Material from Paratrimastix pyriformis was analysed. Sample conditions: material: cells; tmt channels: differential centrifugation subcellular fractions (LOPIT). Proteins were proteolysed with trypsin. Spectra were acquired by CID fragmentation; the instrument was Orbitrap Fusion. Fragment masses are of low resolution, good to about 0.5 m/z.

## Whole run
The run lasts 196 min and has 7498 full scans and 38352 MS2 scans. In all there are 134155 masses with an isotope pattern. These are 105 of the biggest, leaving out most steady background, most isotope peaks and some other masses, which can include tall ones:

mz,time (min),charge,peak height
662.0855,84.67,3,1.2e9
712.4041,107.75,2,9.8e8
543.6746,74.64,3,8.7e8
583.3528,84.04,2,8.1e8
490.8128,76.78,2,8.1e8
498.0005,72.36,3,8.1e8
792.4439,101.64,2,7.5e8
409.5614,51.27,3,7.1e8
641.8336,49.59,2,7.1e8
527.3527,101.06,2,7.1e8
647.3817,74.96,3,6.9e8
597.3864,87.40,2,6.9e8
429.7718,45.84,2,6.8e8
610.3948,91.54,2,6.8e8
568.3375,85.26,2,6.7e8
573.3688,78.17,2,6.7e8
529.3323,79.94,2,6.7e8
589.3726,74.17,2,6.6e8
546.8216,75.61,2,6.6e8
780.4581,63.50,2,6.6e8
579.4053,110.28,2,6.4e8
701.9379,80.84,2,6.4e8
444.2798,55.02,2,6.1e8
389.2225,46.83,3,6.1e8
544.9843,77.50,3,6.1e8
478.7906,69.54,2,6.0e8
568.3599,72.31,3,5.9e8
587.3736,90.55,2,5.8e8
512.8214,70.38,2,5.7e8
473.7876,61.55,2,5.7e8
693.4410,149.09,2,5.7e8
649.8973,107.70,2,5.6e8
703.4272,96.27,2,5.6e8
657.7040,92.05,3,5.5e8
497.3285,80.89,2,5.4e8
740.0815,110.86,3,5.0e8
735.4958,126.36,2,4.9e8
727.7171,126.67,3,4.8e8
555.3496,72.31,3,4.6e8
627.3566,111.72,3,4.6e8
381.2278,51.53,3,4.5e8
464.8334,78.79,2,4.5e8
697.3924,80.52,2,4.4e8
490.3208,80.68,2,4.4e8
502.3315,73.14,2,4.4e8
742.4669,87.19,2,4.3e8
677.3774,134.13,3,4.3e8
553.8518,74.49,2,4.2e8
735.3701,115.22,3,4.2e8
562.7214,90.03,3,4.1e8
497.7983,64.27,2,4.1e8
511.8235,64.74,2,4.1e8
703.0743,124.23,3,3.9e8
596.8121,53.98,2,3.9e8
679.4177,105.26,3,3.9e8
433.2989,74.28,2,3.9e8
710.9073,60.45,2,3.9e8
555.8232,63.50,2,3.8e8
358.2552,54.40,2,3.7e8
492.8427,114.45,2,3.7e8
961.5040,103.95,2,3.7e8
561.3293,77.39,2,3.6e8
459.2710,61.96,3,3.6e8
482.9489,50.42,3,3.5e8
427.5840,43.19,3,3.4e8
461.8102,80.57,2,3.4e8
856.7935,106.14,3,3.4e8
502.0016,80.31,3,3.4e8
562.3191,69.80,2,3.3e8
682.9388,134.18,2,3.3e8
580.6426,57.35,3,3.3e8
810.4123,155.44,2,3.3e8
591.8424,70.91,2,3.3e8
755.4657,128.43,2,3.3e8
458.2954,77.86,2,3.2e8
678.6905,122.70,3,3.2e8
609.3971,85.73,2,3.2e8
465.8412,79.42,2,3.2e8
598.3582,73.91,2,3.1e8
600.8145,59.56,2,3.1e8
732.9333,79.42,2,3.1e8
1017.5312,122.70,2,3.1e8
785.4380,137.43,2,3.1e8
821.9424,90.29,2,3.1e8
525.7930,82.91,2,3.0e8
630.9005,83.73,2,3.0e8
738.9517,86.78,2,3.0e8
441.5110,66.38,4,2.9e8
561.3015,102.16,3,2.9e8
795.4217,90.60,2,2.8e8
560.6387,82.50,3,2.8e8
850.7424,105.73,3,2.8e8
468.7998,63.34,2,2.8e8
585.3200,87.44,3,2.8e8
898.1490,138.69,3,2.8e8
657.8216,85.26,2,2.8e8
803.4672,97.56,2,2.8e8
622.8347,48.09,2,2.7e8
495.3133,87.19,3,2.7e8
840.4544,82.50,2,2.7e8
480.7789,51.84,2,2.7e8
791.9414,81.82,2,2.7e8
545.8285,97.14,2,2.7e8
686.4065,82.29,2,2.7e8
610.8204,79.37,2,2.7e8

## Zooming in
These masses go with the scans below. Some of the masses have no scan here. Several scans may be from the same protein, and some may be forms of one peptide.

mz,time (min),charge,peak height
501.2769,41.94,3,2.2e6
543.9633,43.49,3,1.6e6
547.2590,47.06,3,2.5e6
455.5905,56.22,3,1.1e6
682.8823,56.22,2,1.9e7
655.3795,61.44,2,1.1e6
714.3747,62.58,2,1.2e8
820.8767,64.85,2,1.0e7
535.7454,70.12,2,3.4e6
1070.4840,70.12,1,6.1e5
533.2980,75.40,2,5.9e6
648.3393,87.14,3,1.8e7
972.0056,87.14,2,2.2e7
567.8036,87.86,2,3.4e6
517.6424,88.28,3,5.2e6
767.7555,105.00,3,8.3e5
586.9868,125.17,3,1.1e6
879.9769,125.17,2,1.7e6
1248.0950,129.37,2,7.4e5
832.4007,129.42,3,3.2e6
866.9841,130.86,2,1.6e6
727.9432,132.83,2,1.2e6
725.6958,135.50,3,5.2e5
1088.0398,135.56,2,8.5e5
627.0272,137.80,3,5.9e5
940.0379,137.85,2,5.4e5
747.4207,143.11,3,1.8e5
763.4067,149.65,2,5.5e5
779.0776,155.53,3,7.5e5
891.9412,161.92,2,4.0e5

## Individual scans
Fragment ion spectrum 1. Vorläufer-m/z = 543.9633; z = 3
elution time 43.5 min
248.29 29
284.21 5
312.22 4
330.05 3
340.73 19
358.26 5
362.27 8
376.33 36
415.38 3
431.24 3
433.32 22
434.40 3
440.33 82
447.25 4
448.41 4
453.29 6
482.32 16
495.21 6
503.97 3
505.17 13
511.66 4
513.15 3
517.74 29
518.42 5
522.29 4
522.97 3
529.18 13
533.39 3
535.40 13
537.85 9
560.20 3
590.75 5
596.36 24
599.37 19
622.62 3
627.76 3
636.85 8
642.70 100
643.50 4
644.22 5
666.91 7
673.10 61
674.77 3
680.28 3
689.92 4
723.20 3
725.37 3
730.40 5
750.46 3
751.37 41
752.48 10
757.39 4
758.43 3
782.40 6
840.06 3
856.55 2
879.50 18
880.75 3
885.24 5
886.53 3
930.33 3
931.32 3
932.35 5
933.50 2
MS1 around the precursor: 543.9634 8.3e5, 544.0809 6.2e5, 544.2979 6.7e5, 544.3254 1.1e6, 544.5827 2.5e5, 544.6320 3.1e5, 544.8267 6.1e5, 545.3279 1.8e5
Top candidate: (tmt)-GAHAGGAPGEYGK(tmt)
Confidence: almost certain
Protein: RNA binding protein (PAPYR_1901, A0ABQ8UYD9)
Peak identities: y2 at 433.32, y3 at 596.36, y4 at 725.37, y5 at 782.40, y6 at 879.50, y6++ at 440.33, y11++ at 636.85, b3++ at 248.29, b6 at 680.28, b6++ at 340.73, b7 at 751.37, b9++ at 453.29, b10++ at 517.74, b11++ at 599.37, y1 or b7++ at 376.33, y2 13C at 434.40, b7 13C at 752.48

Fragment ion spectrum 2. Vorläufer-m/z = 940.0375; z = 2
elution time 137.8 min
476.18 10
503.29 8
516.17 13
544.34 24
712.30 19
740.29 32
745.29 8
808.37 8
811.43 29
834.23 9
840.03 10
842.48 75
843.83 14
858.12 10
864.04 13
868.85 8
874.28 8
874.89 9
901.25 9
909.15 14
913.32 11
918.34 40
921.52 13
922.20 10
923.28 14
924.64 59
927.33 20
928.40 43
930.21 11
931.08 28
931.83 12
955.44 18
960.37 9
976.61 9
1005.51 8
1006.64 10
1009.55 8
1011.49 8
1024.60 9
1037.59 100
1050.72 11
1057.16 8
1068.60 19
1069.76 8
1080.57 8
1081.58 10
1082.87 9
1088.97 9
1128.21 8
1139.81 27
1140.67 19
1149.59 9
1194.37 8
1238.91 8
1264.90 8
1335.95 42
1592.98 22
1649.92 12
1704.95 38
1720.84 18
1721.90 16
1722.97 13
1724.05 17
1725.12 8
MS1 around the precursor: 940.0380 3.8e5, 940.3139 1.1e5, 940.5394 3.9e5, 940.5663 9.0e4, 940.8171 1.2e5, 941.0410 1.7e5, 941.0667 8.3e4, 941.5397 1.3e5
Top candidate: (tmt)-GPC(cam)PVALIPQTLLDR
Confidence: almost certain
Protein: Uncharacterized protein (PAPYR_8413, A0ABQ8UAP8)
Peak identities: y6 at 745.29, y7 at 842.48, y8 at 955.44, y9 at 1068.60, y10 at 1139.81, y11 at 1238.91, y12 at 1335.95, y14 at 1592.98, b3 at 544.34, b5 at 740.29, b6 at 811.43, b7 at 924.64, b8 at 1037.59, b14 at 1704.95, y9-H2O at 1050.72, a5 at 712.30, a8 at 1009.55, y4 or a3 at 516.17, parent-H2O++ at 931.08, parent-NH3++ at 931.83, y9 13C at 1069.76, y10 13C at 1140.67

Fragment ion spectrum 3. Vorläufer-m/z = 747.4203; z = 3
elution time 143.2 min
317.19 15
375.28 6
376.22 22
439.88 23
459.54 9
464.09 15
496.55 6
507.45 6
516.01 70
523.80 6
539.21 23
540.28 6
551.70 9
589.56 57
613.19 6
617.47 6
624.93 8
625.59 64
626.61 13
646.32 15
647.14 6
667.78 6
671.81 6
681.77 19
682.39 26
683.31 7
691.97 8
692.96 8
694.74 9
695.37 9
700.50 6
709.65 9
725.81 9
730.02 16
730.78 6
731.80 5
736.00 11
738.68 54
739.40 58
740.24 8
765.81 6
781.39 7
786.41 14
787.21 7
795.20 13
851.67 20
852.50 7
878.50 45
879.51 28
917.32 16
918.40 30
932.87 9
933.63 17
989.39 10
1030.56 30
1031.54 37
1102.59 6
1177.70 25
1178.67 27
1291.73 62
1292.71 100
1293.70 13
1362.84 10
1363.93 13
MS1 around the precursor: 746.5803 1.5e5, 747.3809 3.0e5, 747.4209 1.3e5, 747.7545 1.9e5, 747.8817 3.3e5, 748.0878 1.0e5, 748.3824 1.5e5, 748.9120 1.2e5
Top candidate: unidentified

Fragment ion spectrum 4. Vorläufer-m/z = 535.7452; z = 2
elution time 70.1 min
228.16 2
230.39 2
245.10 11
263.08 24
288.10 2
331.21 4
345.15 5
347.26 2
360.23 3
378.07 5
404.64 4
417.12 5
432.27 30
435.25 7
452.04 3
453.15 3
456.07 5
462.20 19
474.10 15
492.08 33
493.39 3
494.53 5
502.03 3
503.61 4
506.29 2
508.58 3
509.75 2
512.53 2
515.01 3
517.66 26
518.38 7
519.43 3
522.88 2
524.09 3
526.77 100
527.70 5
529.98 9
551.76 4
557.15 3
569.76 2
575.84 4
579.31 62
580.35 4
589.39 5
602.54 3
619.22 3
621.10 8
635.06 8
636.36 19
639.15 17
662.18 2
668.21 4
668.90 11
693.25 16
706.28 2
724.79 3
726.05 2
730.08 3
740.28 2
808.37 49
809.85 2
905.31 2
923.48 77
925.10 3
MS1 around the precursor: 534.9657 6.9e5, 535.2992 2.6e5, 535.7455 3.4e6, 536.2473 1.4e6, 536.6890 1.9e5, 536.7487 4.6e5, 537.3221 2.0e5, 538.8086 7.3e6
Top candidate: (tmt)-TTFGGDDE
Confidence: almost certain
Protein: RNA binding protein (PAPYR_1901, A0ABQ8UYD9)
Peak identities: y2 at 263.08, y3 at 378.07, y5 at 492.08, y6 at 639.15, y7 at 740.28, b1 at 331.21, b2 at 432.27, b3 at 579.31, b4 at 636.36, b5 at 693.25, b6 at 808.37, b7 at 923.48, y2-H2O at 245.10, y4-H2O at 417.12, y5-H2O at 474.10, y6-H2O at 621.10, b7-H2O at 905.31, parent-H2O++ at 526.77, b3 13C at 580.35

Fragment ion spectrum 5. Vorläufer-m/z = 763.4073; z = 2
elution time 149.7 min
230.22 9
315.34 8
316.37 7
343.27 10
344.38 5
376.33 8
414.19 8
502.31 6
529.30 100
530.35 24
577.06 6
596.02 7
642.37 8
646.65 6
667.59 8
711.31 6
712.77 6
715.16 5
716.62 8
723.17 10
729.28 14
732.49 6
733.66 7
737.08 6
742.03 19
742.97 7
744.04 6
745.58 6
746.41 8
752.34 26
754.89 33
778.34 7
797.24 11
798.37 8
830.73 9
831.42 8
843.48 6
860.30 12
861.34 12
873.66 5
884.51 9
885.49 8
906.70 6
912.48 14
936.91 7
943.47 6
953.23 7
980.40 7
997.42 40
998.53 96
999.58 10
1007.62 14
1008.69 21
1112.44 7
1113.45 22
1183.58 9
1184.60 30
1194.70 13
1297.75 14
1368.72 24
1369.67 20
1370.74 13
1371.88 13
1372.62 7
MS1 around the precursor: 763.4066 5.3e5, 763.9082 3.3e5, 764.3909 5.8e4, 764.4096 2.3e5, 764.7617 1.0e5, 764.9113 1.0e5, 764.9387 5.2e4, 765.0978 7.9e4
Top candidate: (tmt)-LADLSMFWTGR
Confidence: almost certain
Protein: Uncharacterized protein (PAPYR_8413, A0ABQ8UAP8)
Peak identities: y6 at 797.24, y7 at 884.51, y8 at 997.42, y9 at 1112.44, y10 at 1183.58, b1 at 343.27, b2 at 414.19, b3 at 529.30, b4 at 642.37, b5 at 729.28, b6 at 860.30, b7 at 1007.62, y4-NH3 at 502.31, y8-NH3 at 980.40, b5-H2O at 711.31, a1 at 315.34, b3 13C at 530.35

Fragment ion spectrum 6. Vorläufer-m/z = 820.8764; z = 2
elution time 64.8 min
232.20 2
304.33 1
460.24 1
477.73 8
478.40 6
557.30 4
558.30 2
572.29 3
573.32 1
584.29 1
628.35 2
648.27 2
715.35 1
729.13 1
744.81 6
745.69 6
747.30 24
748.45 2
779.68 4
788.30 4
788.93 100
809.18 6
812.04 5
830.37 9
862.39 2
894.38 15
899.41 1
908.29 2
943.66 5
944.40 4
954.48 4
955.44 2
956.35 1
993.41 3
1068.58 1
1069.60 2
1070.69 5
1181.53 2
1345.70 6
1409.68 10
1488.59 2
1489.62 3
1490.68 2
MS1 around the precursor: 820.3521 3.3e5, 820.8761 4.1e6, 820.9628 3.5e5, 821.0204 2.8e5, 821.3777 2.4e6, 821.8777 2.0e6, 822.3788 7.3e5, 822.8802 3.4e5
Top candidate: (tmt)-AAM(ox)EMN(deam)GTEIDGR
Confidence: more likely than not
Protein: RNA binding protein (PAPYR_1901, A0ABQ8UYD9), if the peptide is right
Peak identities: y2 at 232.20, y4 at 460.24, y7 at 747.30, y8 at 862.39, y9 at 993.41, b6 at 894.38, b9 at 1181.53, b11 at 1409.68, y5-NH3 at 572.29, parent-H2O++ at 812.04, y5-NH3 13C at 573.32, y7 13C at 748.45

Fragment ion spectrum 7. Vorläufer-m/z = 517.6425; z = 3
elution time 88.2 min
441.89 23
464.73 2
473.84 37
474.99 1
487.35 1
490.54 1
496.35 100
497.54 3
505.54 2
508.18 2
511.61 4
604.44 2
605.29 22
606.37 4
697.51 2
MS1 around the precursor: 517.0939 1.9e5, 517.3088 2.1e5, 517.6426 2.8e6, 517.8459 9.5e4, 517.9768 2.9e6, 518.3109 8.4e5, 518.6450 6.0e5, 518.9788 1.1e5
Top candidate: (tmt)-LFDIGM(ox)RPK(tmt)
Confidence: highly likely
Protein: Phospholipase B-like (PAPYR_2975, A0ABQ8UNI6)
Peak identities: y6++ at 473.84, b3 at 605.29, b3 13C at 606.37

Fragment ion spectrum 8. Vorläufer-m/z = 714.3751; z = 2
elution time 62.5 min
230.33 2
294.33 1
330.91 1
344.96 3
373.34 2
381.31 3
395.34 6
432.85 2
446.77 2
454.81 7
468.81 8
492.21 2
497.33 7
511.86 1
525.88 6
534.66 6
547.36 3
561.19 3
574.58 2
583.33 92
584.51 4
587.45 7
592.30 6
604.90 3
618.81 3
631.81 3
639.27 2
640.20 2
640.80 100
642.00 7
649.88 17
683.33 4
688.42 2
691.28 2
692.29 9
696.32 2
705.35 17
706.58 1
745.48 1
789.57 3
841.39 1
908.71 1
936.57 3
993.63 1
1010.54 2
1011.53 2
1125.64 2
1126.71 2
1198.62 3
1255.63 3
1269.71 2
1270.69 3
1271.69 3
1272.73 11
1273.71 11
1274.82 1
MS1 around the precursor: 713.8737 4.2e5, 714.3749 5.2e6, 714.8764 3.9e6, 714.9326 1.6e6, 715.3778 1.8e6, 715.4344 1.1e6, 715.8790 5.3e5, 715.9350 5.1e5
Compared with scan 4, the neutral mass is about 357.26 Da heavier. The peaks in common include scan 4's y6. Moved by the same mass: that scan's b1 to 688.42 (b2 here), b2 to 789.57 (b3 here), b3 to 936.57 (b4 here), b4 to 993.63 (b5 here).
Top candidate: (tmt)-K(tmt)TTFGGDDE
Confidence: highly likely
Protein: RNA binding protein (PAPYR_1901, A0ABQ8UYD9)
Peak identities: y6 at 639.27, b1 at 587.45, b2 at 688.42, b3 at 789.57, b4 at 936.57, b5 at 993.63, b7++ at 583.33, b8++ at 640.80, parent-H2O++ at 705.35

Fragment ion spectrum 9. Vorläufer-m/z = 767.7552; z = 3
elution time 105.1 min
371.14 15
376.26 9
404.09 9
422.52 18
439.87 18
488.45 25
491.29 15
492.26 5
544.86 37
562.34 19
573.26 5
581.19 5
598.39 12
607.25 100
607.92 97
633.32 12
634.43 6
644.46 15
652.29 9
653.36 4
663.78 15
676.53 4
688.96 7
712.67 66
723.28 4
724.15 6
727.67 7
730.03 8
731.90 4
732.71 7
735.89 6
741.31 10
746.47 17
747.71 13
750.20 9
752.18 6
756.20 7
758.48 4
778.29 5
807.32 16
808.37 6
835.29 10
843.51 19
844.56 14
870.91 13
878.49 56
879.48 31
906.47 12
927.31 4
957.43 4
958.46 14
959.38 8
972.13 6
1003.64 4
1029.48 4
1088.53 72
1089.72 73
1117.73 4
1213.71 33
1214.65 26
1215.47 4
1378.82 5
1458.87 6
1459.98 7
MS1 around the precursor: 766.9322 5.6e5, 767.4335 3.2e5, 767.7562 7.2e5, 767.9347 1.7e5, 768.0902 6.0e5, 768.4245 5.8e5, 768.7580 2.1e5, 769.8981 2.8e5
Top candidate: (tmt)-SAQGAYAPIPSADPIAADK(tmt)
Confidence: almost certain
Protein: Phospholipase B-like (PAPYR_2975, A0ABQ8UNI6)
Peak identities: y1 at 376.26, y2 at 491.29, y3 at 562.34, y4 at 633.32, y5 at 746.47, y6 at 843.51, y6++ at 422.52, y8 at 1029.48, y10 at 1213.71, y10++ at 607.25, y12++ at 712.67, b4 at 573.26, b5 at 644.46, b6 at 807.32, b7 at 878.49, b7++ at 439.87, b9 at 1088.53, b9++ at 544.86, b13 at 1458.87, b13++ at 730.03, b15++ at 835.29, b16++ at 870.91, b17++ at 906.47, y10-H2O++ at 598.39, b8++ or a3 at 488.45, y7 or b8-NH3 at 958.46, y2 13C at 492.26, y4 13C at 634.43, b6 13C at 808.37, b7 13C at 879.48, y10 13C at 1214.65, b13 13C at 1459.98

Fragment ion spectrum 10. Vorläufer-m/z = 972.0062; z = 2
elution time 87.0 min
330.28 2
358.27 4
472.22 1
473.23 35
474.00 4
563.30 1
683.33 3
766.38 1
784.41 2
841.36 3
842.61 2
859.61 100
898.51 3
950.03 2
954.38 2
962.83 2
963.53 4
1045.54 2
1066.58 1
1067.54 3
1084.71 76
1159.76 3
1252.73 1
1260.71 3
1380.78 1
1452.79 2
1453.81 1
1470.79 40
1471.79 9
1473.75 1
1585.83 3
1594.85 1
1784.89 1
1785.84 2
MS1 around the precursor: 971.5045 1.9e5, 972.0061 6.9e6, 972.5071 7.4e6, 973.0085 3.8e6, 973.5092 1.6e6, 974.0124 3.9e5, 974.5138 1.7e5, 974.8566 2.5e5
Top candidate: (tmt)-QDPLTNADPAQTISSR
Confidence: almost certain
Protein: Phospholipase B-like (PAPYR_2975, A0ABQ8UNI6)
Peak identities: y5 at 563.30, y8 at 859.61, y11 at 1159.76, y12 at 1260.71, y14 at 1470.79, y15 at 1585.83, b1 at 358.27, b2 at 473.23, b4 at 683.33, b6 at 898.51, b8 at 1084.71, b10 at 1252.73, b11 at 1380.78, b13 at 1594.85, y8-H2O at 841.36, y8-NH3 at 842.61, y14-H2O at 1452.79, b8-H2O at 1066.58, b8-NH3 at 1067.54, a1 at 330.28, y14 13C at 1471.79

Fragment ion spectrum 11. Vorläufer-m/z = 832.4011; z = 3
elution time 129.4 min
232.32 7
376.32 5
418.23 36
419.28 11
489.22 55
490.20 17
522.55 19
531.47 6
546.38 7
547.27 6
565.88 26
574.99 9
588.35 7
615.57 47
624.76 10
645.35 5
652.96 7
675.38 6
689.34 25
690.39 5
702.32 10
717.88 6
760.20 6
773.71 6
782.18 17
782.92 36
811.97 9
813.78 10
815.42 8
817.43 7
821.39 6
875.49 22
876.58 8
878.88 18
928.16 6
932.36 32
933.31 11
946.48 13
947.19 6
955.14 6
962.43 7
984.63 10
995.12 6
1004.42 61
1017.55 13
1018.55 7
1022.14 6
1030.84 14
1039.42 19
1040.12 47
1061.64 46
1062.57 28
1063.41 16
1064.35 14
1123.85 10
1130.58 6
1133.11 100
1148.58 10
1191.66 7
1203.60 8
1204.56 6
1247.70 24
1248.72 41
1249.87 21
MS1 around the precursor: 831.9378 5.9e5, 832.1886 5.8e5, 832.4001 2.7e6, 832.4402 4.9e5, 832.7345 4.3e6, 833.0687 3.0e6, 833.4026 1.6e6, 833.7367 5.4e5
Top candidate: (tmt)-SSEGVWSVSVGQMDDGGVAWGR
Confidence: almost certain
Protein: Phospholipase B-like (PAPYR_2975, A0ABQ8UNI6)
Peak identities: y3 at 418.23, y4 at 489.22, y5 at 588.35, y6 at 645.35, y7 at 702.32, y8 at 817.43, y9 at 932.36, y11 at 1191.66, y12 at 1248.72, y12++ at 624.76, y14++ at 717.88, b5 at 689.34, b6 at 875.49, b7 at 962.43, b8 at 1061.64, b9 at 1148.58, b9++ at 574.99, b10 at 1247.70, b11++ at 652.96, b18++ at 1004.42, b19++ at 1039.42, b9-H2O at 1130.58, b18-H2O++ at 995.12, a2 at 376.32, y3 13C at 419.28, y4 13C at 490.20, b5 13C at 690.39, b6 13C at 876.58, y9 13C at 933.31, b8 13C at 1062.57, y12 13C at 1249.87

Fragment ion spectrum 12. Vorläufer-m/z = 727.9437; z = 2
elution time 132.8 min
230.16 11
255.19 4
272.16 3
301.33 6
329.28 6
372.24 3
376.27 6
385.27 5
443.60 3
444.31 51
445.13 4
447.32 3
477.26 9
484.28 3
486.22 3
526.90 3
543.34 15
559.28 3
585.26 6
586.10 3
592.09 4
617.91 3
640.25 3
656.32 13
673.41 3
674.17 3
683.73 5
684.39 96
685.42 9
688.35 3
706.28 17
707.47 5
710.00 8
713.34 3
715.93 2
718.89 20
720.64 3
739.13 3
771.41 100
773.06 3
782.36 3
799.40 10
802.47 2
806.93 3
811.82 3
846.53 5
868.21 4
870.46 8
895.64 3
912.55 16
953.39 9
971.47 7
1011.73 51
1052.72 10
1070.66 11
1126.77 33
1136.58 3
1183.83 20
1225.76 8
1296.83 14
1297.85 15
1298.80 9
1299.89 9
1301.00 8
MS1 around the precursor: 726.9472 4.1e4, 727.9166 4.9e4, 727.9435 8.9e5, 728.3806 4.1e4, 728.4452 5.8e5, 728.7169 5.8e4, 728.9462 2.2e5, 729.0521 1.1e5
Top candidate: (tmt)-VDVLDVTVLPR
Confidence: almost certain
Protein: Uncharacterized protein (PAPYR_8413, A0ABQ8UAP8)
Peak identities: y2 at 272.16, y3 at 385.27, y4 at 484.28, y5 at 585.26, y6 at 684.39, y7 at 799.40, y8 at 912.55, y9 at 1011.73, y10 at 1126.77, b1 at 329.28, b2 at 444.31, b3 at 543.34, b4 at 656.32, b5 at 771.41, b6 at 870.46, b7 at 971.47, b8 at 1070.66, b9 at 1183.83, y2-NH3 at 255.19, y7-NH3 at 782.36, y8-NH3 at 895.64, b7-H2O at 953.39, b8-H2O at 1052.72, a1 at 301.33, parent-H2O++ at 718.89, b2 13C at 445.13, y5 13C at 586.10, y6 13C at 685.42

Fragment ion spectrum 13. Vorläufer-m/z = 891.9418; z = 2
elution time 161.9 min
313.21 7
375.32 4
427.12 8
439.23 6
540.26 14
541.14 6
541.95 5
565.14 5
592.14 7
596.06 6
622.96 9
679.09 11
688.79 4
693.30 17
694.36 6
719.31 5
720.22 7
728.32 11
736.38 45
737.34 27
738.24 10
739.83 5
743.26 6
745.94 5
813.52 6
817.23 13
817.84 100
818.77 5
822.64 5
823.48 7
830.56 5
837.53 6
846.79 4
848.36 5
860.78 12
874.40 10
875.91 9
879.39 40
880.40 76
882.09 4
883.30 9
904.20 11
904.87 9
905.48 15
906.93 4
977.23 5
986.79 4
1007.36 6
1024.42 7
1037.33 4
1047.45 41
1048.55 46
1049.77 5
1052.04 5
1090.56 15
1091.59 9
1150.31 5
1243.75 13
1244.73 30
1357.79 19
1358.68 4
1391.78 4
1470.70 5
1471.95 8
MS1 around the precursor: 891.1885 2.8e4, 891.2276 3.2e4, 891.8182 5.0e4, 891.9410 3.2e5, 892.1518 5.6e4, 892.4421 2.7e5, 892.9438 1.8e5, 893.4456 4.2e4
Top candidate: (tmt)-YGDQWPAPVLNYM
Confidence: almost certain
Protein: Phospholipase B-like (PAPYR_2975, A0ABQ8UNI6)
Peak identities: y2 at 313.21, y3 at 427.12, y4 at 540.26, y6 at 736.38, y8 at 904.20, y9 at 1090.56, b3 at 565.14, b4 at 693.30, b5 at 879.39, b7 at 1047.45, b9 at 1243.75, b11 at 1470.70, y6-NH3 at 719.31, y4 13C at 541.14, b4 13C at 694.36, y6 13C at 737.34, y9 13C at 1091.59

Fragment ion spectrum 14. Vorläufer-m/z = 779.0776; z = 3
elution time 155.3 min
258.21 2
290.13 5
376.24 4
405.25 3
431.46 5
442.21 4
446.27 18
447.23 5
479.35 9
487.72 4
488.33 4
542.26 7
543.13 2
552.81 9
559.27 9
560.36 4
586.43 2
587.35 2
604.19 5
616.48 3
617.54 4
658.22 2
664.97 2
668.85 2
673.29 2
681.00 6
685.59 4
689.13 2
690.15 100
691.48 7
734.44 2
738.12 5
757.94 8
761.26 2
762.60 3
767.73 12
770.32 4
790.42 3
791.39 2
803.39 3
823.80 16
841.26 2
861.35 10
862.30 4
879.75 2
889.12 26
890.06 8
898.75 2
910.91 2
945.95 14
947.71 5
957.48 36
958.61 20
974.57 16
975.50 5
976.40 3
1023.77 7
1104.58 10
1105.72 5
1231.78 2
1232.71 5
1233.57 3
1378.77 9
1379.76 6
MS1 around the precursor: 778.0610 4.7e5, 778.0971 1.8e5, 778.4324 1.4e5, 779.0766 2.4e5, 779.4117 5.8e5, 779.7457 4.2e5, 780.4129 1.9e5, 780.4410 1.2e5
Top candidate: (tmt)-AGFVWAIEQM(ox)PGLMIGVDR
Confidence: almost certain
Protein: Phospholipase B-like (PAPYR_2975, A0ABQ8UNI6)
Peak identities: y2 at 290.13, y4 at 446.27, y5 at 559.27, y7 at 803.39, y9 at 957.48, y9++ at 479.35, y10 at 1104.58, y10++ at 552.81, y11 at 1232.71, y13++ at 738.12, b5 at 790.42, b6 at 861.35, b7 at 974.57, b9++ at 616.48, b10 at 1378.77, b10++ at 690.15, b13++ at 823.80, b14++ at 889.12, b15++ at 945.95, b17++ at 1023.77, y5-NH3 at 542.26, b4-H2O at 586.43, b12-H2O++ at 757.94, y4 13C at 447.23, y5-NH3 13C at 543.13, y5 13C at 560.36, b5 13C at 791.39, b6 13C at 862.30, y9 13C at 958.61, b7 13C at 975.50, y10 13C at 1105.72, y11 13C at 1233.57, b10 13C at 1379.76

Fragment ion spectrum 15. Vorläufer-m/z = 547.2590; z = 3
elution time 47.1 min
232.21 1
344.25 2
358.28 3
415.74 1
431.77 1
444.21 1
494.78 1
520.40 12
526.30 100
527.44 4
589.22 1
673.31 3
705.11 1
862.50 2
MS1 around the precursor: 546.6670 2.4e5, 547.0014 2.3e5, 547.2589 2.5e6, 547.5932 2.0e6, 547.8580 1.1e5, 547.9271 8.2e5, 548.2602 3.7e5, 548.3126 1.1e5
Top candidate: (tmt)-AAMEM(ox)NGTEIDGR
Confidence: less likely
Not ruled out: (tmt)-AAM(ox)EMNGTEIDGR, less likely
Protein: RNA binding protein (PAPYR_1901, A0ABQ8UYD9), if the peptide is right
Peak identities for the leading candidate: b8++ at 526.30, y6-NH3 at 673.31

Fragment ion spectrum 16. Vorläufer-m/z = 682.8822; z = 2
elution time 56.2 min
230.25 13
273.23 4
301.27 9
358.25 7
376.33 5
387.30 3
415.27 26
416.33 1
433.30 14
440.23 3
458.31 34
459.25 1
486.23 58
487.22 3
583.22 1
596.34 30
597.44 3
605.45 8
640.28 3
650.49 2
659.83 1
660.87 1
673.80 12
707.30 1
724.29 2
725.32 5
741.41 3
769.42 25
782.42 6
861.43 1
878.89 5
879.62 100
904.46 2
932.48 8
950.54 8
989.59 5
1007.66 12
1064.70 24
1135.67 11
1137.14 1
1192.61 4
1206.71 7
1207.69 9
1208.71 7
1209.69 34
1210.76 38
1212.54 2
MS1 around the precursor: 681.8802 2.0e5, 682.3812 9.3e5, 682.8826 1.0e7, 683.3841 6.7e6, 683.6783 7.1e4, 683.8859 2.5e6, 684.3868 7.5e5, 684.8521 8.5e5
Compared with scan 1, this peptide measures about 265.12 Da lighter. Recurring here: that scan's y2, y3, y4, y5, y6 and y6++. Shifted by that mass: scan 1's b6 to 415.27 (b3 here), b7 to 486.23 (b4 here).
Top candidate: (tmt)-AGGAPGEYGK(tmt)
Confidence: almost certain
Protein: RNA binding protein (PAPYR_1901, A0ABQ8UYD9)
Peak identities: y1 at 376.33, y2 at 433.30, y3 at 596.34, y4 at 725.32, y5 at 782.42, y6 at 879.62, y6++ at 440.23, y7 at 950.54, y8 at 1007.66, y9 at 1064.70, b1 at 301.27, b3 at 415.27, b4 at 486.23, b6 at 640.28, b7 at 769.42, a1 at 273.23, a3 at 387.30, a4 at 458.31, a7 at 741.41, parent-H2O++ at 673.80, b4 13C at 487.22, y3 13C at 597.44

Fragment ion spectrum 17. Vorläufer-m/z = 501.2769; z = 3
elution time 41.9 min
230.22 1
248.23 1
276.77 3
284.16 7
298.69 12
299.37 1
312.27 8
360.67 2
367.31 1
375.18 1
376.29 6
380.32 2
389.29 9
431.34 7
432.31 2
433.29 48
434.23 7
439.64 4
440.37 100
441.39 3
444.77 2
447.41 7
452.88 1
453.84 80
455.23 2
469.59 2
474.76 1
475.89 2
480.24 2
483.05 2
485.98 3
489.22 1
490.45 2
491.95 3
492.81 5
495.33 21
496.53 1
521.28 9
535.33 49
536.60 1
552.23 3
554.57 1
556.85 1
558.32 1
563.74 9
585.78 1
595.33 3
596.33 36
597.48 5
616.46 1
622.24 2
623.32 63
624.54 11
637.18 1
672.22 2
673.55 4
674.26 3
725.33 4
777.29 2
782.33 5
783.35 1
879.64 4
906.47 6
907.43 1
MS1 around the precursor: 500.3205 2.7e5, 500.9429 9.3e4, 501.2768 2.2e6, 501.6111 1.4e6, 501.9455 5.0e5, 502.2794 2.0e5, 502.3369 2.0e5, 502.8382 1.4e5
Compared with scan 1, this peptide measures about 128.06 Da lighter. The peaks in common include scan 1's y2, y3, y4, y5 and y6++. Shifted by that mass, divided by the ion's charge: scan 1's b6 to 552.23 (b4 here), b6++ to 276.77 (b4++ here), b7 to 623.32 (b5 here), b9++ to 389.29 (b7++ here), b10++ to 453.84 (b8++ here).
Top candidate: (tmt)-HAGGAPGEYGK(tmt)
Confidence: almost certain
Protein: RNA binding protein (PAPYR_1901, A0ABQ8UYD9)
Peak identities: y1 at 376.29, y2 at 433.29, y3 at 596.33, y3++ at 298.69, y4 at 725.33, y5 at 782.33, y6++ at 440.37, y7++ at 475.89, b3 at 495.33, b4 at 552.23, b4++ at 276.77, b5 at 623.32, b5++ at 312.27, b6++ at 360.67, b7++ at 389.29, b8 at 906.47, b8++ at 453.84, b9++ at 535.33, b10++ at 563.74, y2 13C at 434.23, y3 13C at 597.48, y5 13C at 783.35, b8 13C at 907.43

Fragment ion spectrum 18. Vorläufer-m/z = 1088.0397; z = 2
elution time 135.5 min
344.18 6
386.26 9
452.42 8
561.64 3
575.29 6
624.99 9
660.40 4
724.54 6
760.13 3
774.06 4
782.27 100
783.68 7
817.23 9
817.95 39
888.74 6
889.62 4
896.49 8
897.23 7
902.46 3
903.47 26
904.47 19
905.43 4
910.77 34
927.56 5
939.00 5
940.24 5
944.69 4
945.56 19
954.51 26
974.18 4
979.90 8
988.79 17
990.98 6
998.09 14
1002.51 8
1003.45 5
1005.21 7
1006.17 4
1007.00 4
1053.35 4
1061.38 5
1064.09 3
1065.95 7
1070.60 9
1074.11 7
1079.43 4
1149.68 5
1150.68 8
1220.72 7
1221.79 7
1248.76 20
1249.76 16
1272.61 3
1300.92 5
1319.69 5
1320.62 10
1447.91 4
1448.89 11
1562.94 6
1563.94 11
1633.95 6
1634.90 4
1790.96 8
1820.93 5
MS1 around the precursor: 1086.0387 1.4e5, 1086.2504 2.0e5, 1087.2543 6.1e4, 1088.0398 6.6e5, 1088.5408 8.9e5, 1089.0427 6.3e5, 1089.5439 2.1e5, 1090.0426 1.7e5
Top candidate: (tmt)-RPGFTDVFVAQDAWSSY
Confidence: almost certain
Protein: Phospholipase B-like (PAPYR_2975, A0ABQ8UNI6)
Peak identities: y8 at 927.56, y11 at 1272.61, b1 at 386.26, b6 at 903.47, b7 at 1002.51, b8 at 1149.68, b9 at 1248.76, b9++ at 624.99, b10 at 1319.69, b11 at 1447.91, b12 at 1562.94, b12++ at 782.27, b13 at 1633.95, b14++ at 910.77, a9 at 1220.72, b6 13C at 904.47, b7 13C at 1003.45, b9 13C at 1249.76, b13 13C at 1634.90

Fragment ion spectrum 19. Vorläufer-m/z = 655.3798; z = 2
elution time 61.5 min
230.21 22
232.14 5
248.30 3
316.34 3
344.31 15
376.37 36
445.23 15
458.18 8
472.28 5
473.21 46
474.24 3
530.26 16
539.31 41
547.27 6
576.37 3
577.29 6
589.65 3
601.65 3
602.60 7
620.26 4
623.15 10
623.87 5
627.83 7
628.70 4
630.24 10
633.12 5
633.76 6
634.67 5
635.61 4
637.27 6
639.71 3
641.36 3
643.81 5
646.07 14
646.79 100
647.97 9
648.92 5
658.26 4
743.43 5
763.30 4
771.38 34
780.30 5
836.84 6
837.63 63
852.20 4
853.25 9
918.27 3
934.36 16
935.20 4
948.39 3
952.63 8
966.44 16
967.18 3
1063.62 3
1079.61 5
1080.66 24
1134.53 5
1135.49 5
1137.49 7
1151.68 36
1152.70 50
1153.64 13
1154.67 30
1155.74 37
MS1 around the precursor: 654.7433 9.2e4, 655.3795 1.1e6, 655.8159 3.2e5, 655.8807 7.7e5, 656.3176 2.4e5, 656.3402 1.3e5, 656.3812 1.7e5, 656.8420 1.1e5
Top candidate: (tmt)-NEGQLYK(tmt)
Confidence: almost certain
Protein: Uncharacterized protein (PAPYR_8413, A0ABQ8UAP8)
Peak identities: y1 at 376.37, y2 at 539.31, y5 at 837.63, y6 at 966.44, b1 at 344.31, b2 at 473.21, b3 at 530.26, b4 at 658.26, b5 at 771.38, b6 at 934.36, b4-NH3 at 641.36, a1 at 316.34, a2 at 445.23, a4 at 630.24, a5 at 743.43, parent-H2O++ at 646.79, b2 13C at 474.24, b6 13C at 935.20

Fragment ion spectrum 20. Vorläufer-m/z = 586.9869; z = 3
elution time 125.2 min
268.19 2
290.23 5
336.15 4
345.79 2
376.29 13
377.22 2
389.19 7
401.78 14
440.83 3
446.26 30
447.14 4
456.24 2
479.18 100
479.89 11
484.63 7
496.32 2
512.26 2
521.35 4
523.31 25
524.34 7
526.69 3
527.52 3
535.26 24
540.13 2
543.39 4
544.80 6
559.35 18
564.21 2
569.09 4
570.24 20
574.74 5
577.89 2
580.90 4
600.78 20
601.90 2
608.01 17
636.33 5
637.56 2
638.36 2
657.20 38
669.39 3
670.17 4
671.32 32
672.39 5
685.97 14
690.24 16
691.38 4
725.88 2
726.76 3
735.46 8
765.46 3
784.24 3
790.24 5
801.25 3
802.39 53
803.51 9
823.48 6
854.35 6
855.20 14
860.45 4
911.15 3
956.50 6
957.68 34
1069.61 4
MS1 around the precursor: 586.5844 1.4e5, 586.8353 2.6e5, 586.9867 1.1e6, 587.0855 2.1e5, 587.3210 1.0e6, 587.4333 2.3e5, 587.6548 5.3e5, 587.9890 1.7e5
Compared with scan 14, the neutral mass is about 576.27 Da lighter. Shared peaks include scan 14's y2, y4, y5 and y9. Shifted by that mass, divided by the ion's charge: that scan's b10 to 802.39 (b5 here), b13++ to 535.26 (b8++ here), b14++ to 600.78 (b9++ here).
Top candidate: (tmt)-AIEQMPGLMIGVDR
Confidence: almost certain
Protein: Phospholipase B-like (PAPYR_2975, A0ABQ8UNI6)
Peak identities: y2 at 290.23, y3 at 389.19, y4 at 446.26, y5 at 559.35, y6 at 690.24, y8 at 860.45, y9 at 957.68, y10++ at 544.80, b3 at 543.39, b4 at 671.32, b5 at 802.39, b7 at 956.50, b8 at 1069.61, b8++ at 535.26, b9++ at 600.78, b10++ at 657.20, b11++ at 685.97, y9++ or b7++ at 479.18, y4 13C at 447.14, y6 13C at 691.38

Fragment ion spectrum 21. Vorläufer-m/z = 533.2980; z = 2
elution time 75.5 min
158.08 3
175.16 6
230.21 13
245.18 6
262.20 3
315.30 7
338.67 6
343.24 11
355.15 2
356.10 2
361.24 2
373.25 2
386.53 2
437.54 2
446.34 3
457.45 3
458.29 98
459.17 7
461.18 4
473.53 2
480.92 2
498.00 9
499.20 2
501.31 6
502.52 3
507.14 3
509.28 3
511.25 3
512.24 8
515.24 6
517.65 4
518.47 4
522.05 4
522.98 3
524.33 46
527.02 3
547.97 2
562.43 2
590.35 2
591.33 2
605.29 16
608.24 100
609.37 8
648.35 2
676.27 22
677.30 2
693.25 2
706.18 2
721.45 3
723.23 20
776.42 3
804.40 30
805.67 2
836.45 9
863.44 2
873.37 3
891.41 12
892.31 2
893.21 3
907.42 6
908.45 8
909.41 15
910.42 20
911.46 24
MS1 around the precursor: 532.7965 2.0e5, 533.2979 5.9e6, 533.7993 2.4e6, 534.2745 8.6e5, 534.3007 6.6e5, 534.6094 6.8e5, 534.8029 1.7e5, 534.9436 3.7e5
Top candidate: (tmt)-LDFAQSR
Confidence: almost certain
Protein: RNA binding protein (PAPYR_1901, A0ABQ8UYD9)
Peak identities: y1 at 175.16, y2 at 262.20, y4 at 461.18, y5 at 608.24, y6 at 723.23, b1 at 343.24, b2 at 458.29, b3 at 605.29, b4 at 676.27, b5 at 804.40, b6 at 891.41, y1-NH3 at 158.08, y5-NH3 at 591.33, b6-H2O at 873.37, a1 at 315.30, a5 at 776.42, a6 at 863.44, parent-H2O++ at 524.33, b2 13C at 459.17, y5 13C at 609.37, b4 13C at 677.30, b6 13C at 892.31

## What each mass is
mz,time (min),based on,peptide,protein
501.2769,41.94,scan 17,(tmt)-HAGGAPGEYGK(tmt),RNA binding protein (A0ABQ8UYD9)
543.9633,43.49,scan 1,(tmt)-GAHAGGAPGEYGK(tmt),RNA binding protein (A0ABQ8UYD9)
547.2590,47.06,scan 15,(tmt)-AAMEM(ox)NGTEIDGR (only a guess),"RNA binding protein (A0ABQ8UYD9), if the peptide is right"
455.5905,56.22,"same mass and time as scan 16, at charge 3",(tmt)-AGGAPGEYGK(tmt),RNA binding protein (A0ABQ8UYD9)
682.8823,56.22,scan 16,(tmt)-AGGAPGEYGK(tmt),RNA binding protein (A0ABQ8UYD9)
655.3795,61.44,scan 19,(tmt)-NEGQLYK(tmt),Uncharacterized protein (A0ABQ8UAP8)
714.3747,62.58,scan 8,(tmt)-K(tmt)TTFGGDDE,RNA binding protein (A0ABQ8UYD9)
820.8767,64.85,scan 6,(tmt)-AAM(ox)EMN(deam)GTEIDGR (uncertain),"RNA binding protein (A0ABQ8UYD9), if the peptide is right"
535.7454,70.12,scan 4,(tmt)-TTFGGDDE,RNA binding protein (A0ABQ8UYD9)
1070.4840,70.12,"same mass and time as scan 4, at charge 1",(tmt)-TTFGGDDE,RNA binding protein (A0ABQ8UYD9)
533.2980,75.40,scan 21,(tmt)-LDFAQSR,RNA binding protein (A0ABQ8UYD9)
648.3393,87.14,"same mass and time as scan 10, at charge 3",(tmt)-QDPLTNADPAQTISSR,Phospholipase B-like (A0ABQ8UNI6)
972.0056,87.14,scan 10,(tmt)-QDPLTNADPAQTISSR,Phospholipase B-like (A0ABQ8UNI6)
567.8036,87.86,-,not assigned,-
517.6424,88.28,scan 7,(tmt)-LFDIGM(ox)RPK(tmt),Phospholipase B-like (A0ABQ8UNI6)
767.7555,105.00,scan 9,(tmt)-SAQGAYAPIPSADPIAADK(tmt),Phospholipase B-like (A0ABQ8UNI6)
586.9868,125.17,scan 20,(tmt)-AIEQMPGLMIGVDR,Phospholipase B-like (A0ABQ8UNI6)
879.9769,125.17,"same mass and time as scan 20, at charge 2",(tmt)-AIEQMPGLMIGVDR,Phospholipase B-like (A0ABQ8UNI6)
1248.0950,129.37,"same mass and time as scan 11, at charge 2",(tmt)-SSEGVWSVSVGQMDDGGVAWGR,Phospholipase B-like (A0ABQ8UNI6)
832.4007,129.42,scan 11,(tmt)-SSEGVWSVSVGQMDDGGVAWGR,Phospholipase B-like (A0ABQ8UNI6)
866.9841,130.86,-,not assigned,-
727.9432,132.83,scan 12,(tmt)-VDVLDVTVLPR,Uncharacterized protein (A0ABQ8UAP8)
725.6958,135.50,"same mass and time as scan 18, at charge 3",(tmt)-RPGFTDVFVAQDAWSSY,Phospholipase B-like (A0ABQ8UNI6)
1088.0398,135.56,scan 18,(tmt)-RPGFTDVFVAQDAWSSY,Phospholipase B-like (A0ABQ8UNI6)
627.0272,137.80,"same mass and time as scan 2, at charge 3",(tmt)-GPC(cam)PVALIPQTLLDR,Uncharacterized protein (A0ABQ8UAP8)
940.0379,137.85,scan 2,(tmt)-GPC(cam)PVALIPQTLLDR,Uncharacterized protein (A0ABQ8UAP8)
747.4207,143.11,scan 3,not assigned,-
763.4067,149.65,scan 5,(tmt)-LADLSMFWTGR,Uncharacterized protein (A0ABQ8UAP8)
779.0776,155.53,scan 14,(tmt)-AGFVWAIEQM(ox)PGLMIGVDR,Phospholipase B-like (A0ABQ8UNI6)
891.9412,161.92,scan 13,(tmt)-YGDQWPAPVLNYM,Phospholipase B-like (A0ABQ8UNI6)

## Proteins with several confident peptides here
- Scans 1, 4, 8, 16, 17 and 21: 6 peptides of RNA binding protein (PAPYR_1901, A0ABQ8UYD9). These scans cover residues 266-272 and 337-358 of its 358 residues. Scans 6 and 15 may belong here too.
- Scans 2, 5, 12 and 19: 4 peptides of Uncharacterized protein (PAPYR_8413, A0ABQ8UAP8). These scans cover residues 372-397, 686-696 and 733-739 of its 760 residues.
- Scans 7, 9, 10, 11, 13, 14, 18 and 20: 8 peptides of Phospholipase B-like (PAPYR_2975, A0ABQ8UNI6). These scans cover residues 25-46, 107-119, 224-240, 352-379, 452-467 and 601-619 of its 619 residues.